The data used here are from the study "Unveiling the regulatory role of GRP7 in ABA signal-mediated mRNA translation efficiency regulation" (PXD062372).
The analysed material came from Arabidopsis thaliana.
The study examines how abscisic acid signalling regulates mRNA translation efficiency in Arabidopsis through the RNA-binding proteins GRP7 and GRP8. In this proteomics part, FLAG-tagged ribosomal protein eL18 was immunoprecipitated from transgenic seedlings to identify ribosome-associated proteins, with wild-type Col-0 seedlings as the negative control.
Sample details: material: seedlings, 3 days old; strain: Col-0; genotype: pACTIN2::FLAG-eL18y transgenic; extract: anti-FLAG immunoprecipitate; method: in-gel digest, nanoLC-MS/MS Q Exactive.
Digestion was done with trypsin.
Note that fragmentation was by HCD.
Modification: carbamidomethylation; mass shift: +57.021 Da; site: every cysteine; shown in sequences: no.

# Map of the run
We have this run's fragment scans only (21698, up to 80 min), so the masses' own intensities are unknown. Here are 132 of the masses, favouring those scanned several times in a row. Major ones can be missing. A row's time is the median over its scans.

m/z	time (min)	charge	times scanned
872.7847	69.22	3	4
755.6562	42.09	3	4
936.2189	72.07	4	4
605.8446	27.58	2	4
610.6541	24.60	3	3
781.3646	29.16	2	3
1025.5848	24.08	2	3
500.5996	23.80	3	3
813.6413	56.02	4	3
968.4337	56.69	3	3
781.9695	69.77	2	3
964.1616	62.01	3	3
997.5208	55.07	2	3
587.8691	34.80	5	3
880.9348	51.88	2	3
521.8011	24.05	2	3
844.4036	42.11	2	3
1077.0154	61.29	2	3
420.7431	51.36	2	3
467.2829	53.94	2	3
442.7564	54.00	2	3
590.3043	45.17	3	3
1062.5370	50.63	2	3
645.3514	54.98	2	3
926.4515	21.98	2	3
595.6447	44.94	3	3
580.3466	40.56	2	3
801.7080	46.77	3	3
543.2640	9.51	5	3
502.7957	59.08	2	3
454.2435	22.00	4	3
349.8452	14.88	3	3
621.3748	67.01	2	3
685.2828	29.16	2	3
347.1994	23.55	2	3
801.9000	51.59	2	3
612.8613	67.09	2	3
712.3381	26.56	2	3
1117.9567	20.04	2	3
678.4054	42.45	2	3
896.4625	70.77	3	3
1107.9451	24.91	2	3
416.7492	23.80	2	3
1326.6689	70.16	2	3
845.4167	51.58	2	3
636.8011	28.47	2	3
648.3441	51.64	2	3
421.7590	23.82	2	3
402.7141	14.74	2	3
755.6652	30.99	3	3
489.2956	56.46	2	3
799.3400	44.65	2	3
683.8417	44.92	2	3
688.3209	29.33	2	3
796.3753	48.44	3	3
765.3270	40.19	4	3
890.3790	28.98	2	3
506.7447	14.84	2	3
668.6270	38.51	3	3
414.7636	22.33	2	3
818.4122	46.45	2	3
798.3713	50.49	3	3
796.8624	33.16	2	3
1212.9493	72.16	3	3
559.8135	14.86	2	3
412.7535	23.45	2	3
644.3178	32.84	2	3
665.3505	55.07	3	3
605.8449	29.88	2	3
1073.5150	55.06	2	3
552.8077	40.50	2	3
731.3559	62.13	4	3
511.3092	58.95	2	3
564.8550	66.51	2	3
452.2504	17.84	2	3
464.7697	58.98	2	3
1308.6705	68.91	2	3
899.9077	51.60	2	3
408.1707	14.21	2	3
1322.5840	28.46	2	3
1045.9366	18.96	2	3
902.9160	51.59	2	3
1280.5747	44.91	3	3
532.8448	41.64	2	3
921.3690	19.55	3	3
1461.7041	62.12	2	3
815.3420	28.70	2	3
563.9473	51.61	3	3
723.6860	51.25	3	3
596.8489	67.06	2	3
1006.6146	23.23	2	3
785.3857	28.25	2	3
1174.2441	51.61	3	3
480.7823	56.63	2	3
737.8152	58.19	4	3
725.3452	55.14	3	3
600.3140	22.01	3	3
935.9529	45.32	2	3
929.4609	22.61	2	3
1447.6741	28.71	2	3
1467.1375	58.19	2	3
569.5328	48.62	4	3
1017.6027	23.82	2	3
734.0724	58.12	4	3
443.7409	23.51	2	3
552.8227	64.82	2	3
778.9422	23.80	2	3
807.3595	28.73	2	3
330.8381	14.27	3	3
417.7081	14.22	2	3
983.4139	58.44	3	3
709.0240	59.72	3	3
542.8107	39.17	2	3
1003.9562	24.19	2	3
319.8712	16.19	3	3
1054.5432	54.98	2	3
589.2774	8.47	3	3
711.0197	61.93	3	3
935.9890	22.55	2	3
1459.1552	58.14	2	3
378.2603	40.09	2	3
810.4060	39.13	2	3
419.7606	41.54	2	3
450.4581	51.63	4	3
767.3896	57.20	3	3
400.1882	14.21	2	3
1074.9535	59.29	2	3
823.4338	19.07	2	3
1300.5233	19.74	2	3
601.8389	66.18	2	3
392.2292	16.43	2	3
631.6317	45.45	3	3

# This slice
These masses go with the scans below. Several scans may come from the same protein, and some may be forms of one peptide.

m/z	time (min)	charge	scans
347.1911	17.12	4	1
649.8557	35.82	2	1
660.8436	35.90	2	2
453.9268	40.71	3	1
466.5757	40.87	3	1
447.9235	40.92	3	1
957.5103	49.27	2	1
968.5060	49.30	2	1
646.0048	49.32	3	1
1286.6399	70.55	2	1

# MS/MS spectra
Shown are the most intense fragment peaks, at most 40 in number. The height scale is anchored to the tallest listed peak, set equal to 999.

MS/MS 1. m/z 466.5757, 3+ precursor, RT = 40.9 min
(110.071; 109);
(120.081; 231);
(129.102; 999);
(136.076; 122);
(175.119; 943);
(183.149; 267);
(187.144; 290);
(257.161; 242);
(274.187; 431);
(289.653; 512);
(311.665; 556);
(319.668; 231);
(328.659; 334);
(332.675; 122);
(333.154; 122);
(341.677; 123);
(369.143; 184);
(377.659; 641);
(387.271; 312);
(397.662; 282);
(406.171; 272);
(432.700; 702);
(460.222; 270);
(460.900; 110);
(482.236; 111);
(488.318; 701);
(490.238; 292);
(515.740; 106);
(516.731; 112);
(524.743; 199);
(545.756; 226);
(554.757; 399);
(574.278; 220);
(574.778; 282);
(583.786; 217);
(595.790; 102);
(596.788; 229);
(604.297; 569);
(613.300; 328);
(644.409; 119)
Sequence: KVEMLDGVTIVR with a calcium ion in place of two protons (+37.947 Da) (unlocalised)
How sure: 90%
Other contenders: none
Fragment ions: 175.119 [y1]; 257.161 [y2-NH3]; 274.187 [y2]; 369.143 [b6-NH3(2+)]; 377.659 [b6(2+)]; 387.271 [y3]; 397.662 [b7-NH3(2+)]; 406.171 [b7(2+)]; 460.900 [p-NH3(3+)]; 488.318 [y4]; 644.409 [y6]

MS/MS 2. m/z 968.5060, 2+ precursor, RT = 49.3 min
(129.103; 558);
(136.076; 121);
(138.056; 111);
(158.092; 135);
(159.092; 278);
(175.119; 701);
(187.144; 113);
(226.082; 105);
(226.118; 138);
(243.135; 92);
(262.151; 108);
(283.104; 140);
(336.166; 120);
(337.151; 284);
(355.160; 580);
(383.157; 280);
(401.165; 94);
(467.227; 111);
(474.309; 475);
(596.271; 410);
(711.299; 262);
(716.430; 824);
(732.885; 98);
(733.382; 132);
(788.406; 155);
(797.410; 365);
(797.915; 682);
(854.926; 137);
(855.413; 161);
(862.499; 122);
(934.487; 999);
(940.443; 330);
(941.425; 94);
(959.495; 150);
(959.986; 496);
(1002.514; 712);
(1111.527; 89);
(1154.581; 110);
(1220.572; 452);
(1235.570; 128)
Sequence: none found

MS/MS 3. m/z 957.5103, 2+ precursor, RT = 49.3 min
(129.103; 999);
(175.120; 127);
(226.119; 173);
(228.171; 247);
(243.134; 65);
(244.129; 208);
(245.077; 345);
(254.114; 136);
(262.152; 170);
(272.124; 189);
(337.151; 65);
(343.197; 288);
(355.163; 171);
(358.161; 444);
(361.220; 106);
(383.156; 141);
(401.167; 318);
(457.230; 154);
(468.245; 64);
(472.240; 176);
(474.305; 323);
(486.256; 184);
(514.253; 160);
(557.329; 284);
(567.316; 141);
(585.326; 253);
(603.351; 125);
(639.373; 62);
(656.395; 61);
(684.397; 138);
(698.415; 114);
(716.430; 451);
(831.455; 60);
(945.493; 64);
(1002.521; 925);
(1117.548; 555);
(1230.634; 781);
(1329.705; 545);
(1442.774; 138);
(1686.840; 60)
Sequence: VKDEIVLDGNDIELVSR
How sure: 99%
Other contenders: none
Fragment ions: 175.120 [y1]; 228.171 [b2]; 243.134 [internal EI]; 244.129 [internal KD]; 245.077 [internal DE]; 262.152 [y2]; 343.197 [b3]; 358.161 [internal DEI]; 361.220 [y3]; 457.230 [internal DEIV]; 472.240 [b4]; 474.305 [y4]; 486.256 [internal KDEI]; 557.329 [a5]; 567.316 [b5-H2O]; 585.326 [b5]; 603.351 [y5]; 656.395 [a6]; 684.397 [b6]; 698.415 [y6-H2O]; 716.430 [y6]; 831.455 [y7]; 945.493 [y8]; 1002.521 [y9]; 1117.548 [y10]; 1230.634 [y11]; 1329.705 [y12]; 1442.774 [y13]; 1686.840 [y15]

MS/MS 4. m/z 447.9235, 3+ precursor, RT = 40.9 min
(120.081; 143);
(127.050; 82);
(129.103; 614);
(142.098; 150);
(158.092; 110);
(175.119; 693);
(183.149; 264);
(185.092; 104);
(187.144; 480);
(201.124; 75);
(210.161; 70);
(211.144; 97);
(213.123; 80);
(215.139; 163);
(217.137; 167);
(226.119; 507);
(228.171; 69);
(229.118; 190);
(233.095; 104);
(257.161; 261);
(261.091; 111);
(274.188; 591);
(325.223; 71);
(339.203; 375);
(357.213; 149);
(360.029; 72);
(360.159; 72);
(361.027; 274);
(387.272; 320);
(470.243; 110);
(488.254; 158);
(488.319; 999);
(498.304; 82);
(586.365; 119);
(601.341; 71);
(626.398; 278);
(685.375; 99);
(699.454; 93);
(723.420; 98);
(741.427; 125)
Sequence: KVEMLD(-18.01)GVTIVR
How sure: 30%
Other contenders: KVEMLDGVT(-18.01)IVR 5%
Too few site-determining ions to place the modification firmly.
Fragment ions, assuming the first: 158.092 [y1-NH3]; 175.119 [y1]; 187.144 [internal TI-CO]; 201.124 [internal VT]; 210.161 [b2-H2O]; 211.144 [b2-NH3]; 215.139 [internal TI]; 228.171 [b2]; 229.118 [internal VE]; 233.095 [internal EM-CO]; 257.161 [y2-NH3]; 261.091 [internal EM]; 274.188 [y2]; 339.203 [b3-H2O]; 357.213 [b3]; 360.159 [internal VEM]; 387.272 [y3]; 470.243 [b4-H2O]; 488.254 [b4]; 488.319 [y4]; 601.341 [b5]; 626.398 [y6-H2O]; 723.420 [y7-H2O]; 741.427 [y7]

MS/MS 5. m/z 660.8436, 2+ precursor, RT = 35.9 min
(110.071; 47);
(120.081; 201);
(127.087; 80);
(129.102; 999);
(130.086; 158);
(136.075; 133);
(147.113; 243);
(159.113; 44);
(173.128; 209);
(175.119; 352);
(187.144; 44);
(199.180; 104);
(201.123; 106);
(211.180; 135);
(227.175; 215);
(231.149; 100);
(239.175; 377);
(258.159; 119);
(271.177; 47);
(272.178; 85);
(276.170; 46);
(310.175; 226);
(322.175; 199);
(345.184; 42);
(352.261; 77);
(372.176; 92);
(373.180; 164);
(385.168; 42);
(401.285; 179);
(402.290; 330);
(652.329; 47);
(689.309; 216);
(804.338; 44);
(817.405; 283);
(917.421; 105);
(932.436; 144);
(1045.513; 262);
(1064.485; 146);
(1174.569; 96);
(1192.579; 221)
Sequence: KFLDGIYVSEK + a sodium ion in place of a proton (+21.982 Da) (site open)
How sure: 90%
Other contenders: none
Fragment ions: 120.081 [imm. F]; 129.102 [y1-H2O]; 130.086 [y1-NH3]; 136.075 [imm. Y]; 147.113 [y1]; 258.159 [b2-H2O]; 276.170 [b2]; 385.168 [y3]; 652.329 [p-NH3(2+)]; 817.405 [y7]; 932.436 [y8]; 1045.513 [y9]; 1174.569 [b10]; 1192.579 [y10]

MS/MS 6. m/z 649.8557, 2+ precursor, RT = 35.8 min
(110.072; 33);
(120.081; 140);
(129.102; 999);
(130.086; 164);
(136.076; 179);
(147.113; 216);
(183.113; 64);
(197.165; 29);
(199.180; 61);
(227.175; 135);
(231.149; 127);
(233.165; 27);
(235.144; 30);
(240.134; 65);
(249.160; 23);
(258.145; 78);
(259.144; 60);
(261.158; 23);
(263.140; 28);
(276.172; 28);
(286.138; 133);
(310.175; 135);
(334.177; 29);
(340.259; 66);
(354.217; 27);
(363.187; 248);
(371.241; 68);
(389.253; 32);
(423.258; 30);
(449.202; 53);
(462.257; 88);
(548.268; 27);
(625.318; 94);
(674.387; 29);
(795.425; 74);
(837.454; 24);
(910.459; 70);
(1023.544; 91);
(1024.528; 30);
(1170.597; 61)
Relative to scan 5, this peptide measures about 21.98 Da lighter. Recurring here: scan 5's b2 and y1. Shifted by that mass: scan 5's y3 to 363.187, y7 to 795.425, y8 to 910.459, y10 to 1170.597.
Sequence: KFLDGIYVSEK
How sure: 99%
Other contenders: none
Fragment ions: 120.081 [imm. F]; 129.102 [y1-H2O]; 130.086 [y1-NH3]; 136.076 [imm. Y]; 147.113 [y1]; 233.165 [internal FL-CO]; 235.144 [internal YV-CO]; 258.145 [y2-H2O]; 259.144 [b2-NH3]; 261.158 [internal FL]; 263.140 [internal YV]; 276.172 [b2]; 286.138 [internal LDG]; 334.177 [internal GIY]; 363.187 [y3]; 371.241 [b3-H2O]; 389.253 [b3]; 449.202 [internal DGIY]; 462.257 [y4]; 625.318 [y5]; 674.387 [b6]; 795.425 [y7]; 837.454 [b7]; 910.459 [y8]; 1023.544 [b9]; 1170.597 [y10]

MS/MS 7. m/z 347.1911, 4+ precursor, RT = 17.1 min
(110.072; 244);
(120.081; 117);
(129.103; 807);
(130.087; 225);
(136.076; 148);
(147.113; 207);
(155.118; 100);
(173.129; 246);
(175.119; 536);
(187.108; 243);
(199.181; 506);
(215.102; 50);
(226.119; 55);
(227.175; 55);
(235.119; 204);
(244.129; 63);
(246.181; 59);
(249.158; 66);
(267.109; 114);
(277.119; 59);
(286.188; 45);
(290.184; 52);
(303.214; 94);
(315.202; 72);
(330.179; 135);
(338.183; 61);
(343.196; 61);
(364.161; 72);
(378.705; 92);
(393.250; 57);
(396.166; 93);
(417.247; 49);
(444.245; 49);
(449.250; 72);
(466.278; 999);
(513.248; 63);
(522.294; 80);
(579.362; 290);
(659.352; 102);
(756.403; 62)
Sequence: TVKDVSPHEFVK
How sure: 99%
Other contenders: none
Fragment ions: 110.072 [imm. H]; 120.081 [imm. F]; 129.103 [y1-H2O]; 130.087 [y1-NH3]; 147.113 [y1]; 173.129 [a2]; 246.181 [y2]; 330.179 [y5(2+)]; 343.196 [internal VKD]; 364.161 [internal PHE]; 378.705 [y6(2+)]; 393.250 [y3]; 444.245 [b4]; 513.248 [internal HEFV]; 522.294 [y4]; 659.352 [y5]; 756.403 [y6]

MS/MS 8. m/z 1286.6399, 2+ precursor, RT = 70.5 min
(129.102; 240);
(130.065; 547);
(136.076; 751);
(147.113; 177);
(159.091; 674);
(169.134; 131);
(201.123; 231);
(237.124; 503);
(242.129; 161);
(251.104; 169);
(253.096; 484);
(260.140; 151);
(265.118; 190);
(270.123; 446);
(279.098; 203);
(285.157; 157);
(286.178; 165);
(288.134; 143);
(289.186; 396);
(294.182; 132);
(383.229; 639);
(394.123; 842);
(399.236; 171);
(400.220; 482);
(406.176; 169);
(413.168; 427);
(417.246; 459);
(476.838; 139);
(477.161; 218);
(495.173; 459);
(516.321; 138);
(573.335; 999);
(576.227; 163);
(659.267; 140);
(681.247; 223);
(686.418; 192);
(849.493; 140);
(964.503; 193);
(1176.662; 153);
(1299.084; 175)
Sequence: WTYDDVTVTDISLVDYIGVQAAK
How sure: 99%
Other contenders: none
Fragment ions: 129.102 [y1-H2O]; 136.076 [imm. Y]; 147.113 [y1]; 159.091 [imm. W]; 201.123 [y2-NH3]; 237.124 [internal TY-CO]; 251.104 [internal YD-CO]; 260.140 [a2]; 265.118 [internal TY]; 270.123 [b2-H2O]; 279.098 [internal YD]; 285.157 [internal GVQ]; 288.134 [b2]; 289.186 [y3]; 394.123 [internal YDD]; 399.236 [y4-H2O]; 400.220 [y4-NH3]; 417.246 [y4]; 495.173 [internal TYDD]; 573.335 [y6]; 681.247 [b5]; 686.418 [y7]; 964.503 [y9]; 1176.662 [y11]

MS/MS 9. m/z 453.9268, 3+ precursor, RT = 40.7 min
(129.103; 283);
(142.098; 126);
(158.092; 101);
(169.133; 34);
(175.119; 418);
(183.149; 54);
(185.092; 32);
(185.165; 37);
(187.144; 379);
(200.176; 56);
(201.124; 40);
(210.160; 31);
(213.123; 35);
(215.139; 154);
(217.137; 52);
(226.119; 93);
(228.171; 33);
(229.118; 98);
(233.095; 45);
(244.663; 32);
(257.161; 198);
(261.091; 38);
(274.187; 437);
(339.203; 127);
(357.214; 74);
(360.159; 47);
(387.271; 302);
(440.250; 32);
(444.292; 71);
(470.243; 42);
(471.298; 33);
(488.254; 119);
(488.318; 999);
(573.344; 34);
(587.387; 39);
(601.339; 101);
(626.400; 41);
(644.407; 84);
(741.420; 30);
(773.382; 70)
Compared with scan 1, the neutral mass is about 37.95 Da lighter. Shared peaks include scan 1's y1, y2, y3, y4 and y6.
Sequence: KVEMLDGVTIVR
How sure: 99%
Other contenders: none
Fragment ions: 158.092 [y1-NH3]; 175.119 [y1]; 187.144 [internal TI-CO]; 200.176 [a2]; 201.124 [internal VT]; 210.160 [b2-H2O]; 215.139 [internal TI]; 228.171 [b2]; 229.118 [internal VE]; 233.095 [internal EM-CO]; 244.663 [y4(2+)]; 257.161 [y2-NH3]; 261.091 [internal EM]; 274.187 [y2]; 339.203 [b3-H2O]; 357.214 [b3]; 360.159 [internal VEM]; 387.271 [y3]; 470.243 [b4-H2O]; 488.254 [b4]; 488.318 [y4]; 573.344 [a5]; 587.387 [y5]; 601.339 [b5]; 626.400 [y6-H2O]; 644.407 [y6]; 741.420 [y7-H2O]; 773.382 [b7]

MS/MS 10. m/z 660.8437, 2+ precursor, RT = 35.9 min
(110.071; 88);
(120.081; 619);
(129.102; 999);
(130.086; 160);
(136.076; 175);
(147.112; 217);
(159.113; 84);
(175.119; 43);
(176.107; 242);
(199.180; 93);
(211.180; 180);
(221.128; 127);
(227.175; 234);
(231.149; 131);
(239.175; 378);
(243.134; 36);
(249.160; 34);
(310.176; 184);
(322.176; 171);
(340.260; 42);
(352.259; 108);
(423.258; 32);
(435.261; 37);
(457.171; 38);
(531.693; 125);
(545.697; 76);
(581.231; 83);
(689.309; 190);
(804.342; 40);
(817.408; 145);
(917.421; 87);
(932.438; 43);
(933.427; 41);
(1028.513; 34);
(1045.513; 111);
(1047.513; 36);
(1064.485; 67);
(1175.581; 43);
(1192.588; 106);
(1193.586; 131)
The same precursor as scan 5 and at about the same time. The peaks in common include that scan's y1, y7, y8, y9 and y10.
Sequence: KFLDGIYVSEK with a sodium ion in place of a proton (+21.982 Da) (unlocalised)
How sure: 90%
Other contenders: none
Fragment ions: 120.081 [imm. F]; 129.102 [y1-H2O]; 130.086 [y1-NH3]; 136.076 [imm. Y]; 147.112 [y1]; 817.408 [y7]; 932.438 [y8]; 1045.513 [y9]; 1175.581 [y10-NH3]; 1192.588 [y10]; 1193.586 [y10 isotope]

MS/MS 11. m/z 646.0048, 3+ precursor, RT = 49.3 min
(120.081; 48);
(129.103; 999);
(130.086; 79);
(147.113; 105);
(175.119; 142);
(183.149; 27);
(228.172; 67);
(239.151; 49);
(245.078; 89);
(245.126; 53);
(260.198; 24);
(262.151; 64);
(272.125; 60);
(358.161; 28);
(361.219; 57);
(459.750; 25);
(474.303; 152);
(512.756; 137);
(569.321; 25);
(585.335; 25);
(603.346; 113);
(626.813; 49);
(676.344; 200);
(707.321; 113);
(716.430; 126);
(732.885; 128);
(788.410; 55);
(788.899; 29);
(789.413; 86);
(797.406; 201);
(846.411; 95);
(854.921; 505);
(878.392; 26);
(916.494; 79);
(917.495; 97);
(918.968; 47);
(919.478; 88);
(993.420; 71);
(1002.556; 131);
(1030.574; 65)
Relative to scan 3, this peptide measures about 21.99 Da heavier. Shared peaks include scan 3's b2, y1, y2, y3, y4, y5 and y6.
Sequence: VKDEIVLDGNDIELVSR with a sodium ion in place of a proton (+21.982 Da); the site is not settled
How sure: 90%
Other contenders: none
Fragment ions: 175.119 [y1]; 228.172 [b2]; 245.078 [internal DE]; 245.126 [y2-NH3]; 262.151 [y2]; 358.161 [internal DEI]; 361.219 [y3]; 474.303 [y4]; 512.756 [y9(2+)]; 603.346 [y5]; 626.813 [y11(2+)]; 676.344 [y12(2+)]; 716.430 [y6]; 732.885 [y13(2+)]; 788.899 [y14-NH3(2+)]; 797.406 [y14(2+)]; 846.411 [y15-NH3(2+)]; 854.921 [y15(2+)]; 918.968 [y16(2+)]

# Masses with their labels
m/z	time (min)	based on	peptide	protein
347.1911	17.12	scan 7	TVKDVSPHEFVK	RPS19C
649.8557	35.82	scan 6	KFLDGIYVSEK	RPL9B (or a close relative)
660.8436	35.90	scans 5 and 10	KFLDGIYVSEK with a sodium ion in place of a proton (+21.982 Da); the site is not settled	RPL9B (or a close relative)
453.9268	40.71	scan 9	KVEMLDGVTIVR	RPL9B
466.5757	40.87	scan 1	KVEMLDGVTIVR with a calcium ion in place of two protons (+37.947 Da) (unlocalised)	RPL9B
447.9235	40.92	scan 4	KVEMLD(-18.01)GVTIVR (only a guess)	RPL9B, if the peptide is right
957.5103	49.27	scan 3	VKDEIVLDGNDIELVSR	RPL9B
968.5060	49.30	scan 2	not assigned	-
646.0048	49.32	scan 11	VKDEIVLDGNDIELVSR plus a sodium ion in place of a proton (+21.982 Da), site not determined	RPL9B
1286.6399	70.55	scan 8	WTYDDVTVTDISLVDYIGVQAAK	RPS5B

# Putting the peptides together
- Scans 1, 3, 5, 6, 9, 10 and 11: 3 peptides of Large ribosomal subunit protein uL6z/uL6y (RPL9B, P49209). These scans cover residues 128-139, 143-159 and 177-187 of its 194 residues. 1 of the peptides could also come from a close relative. Scan 4 may belong here too.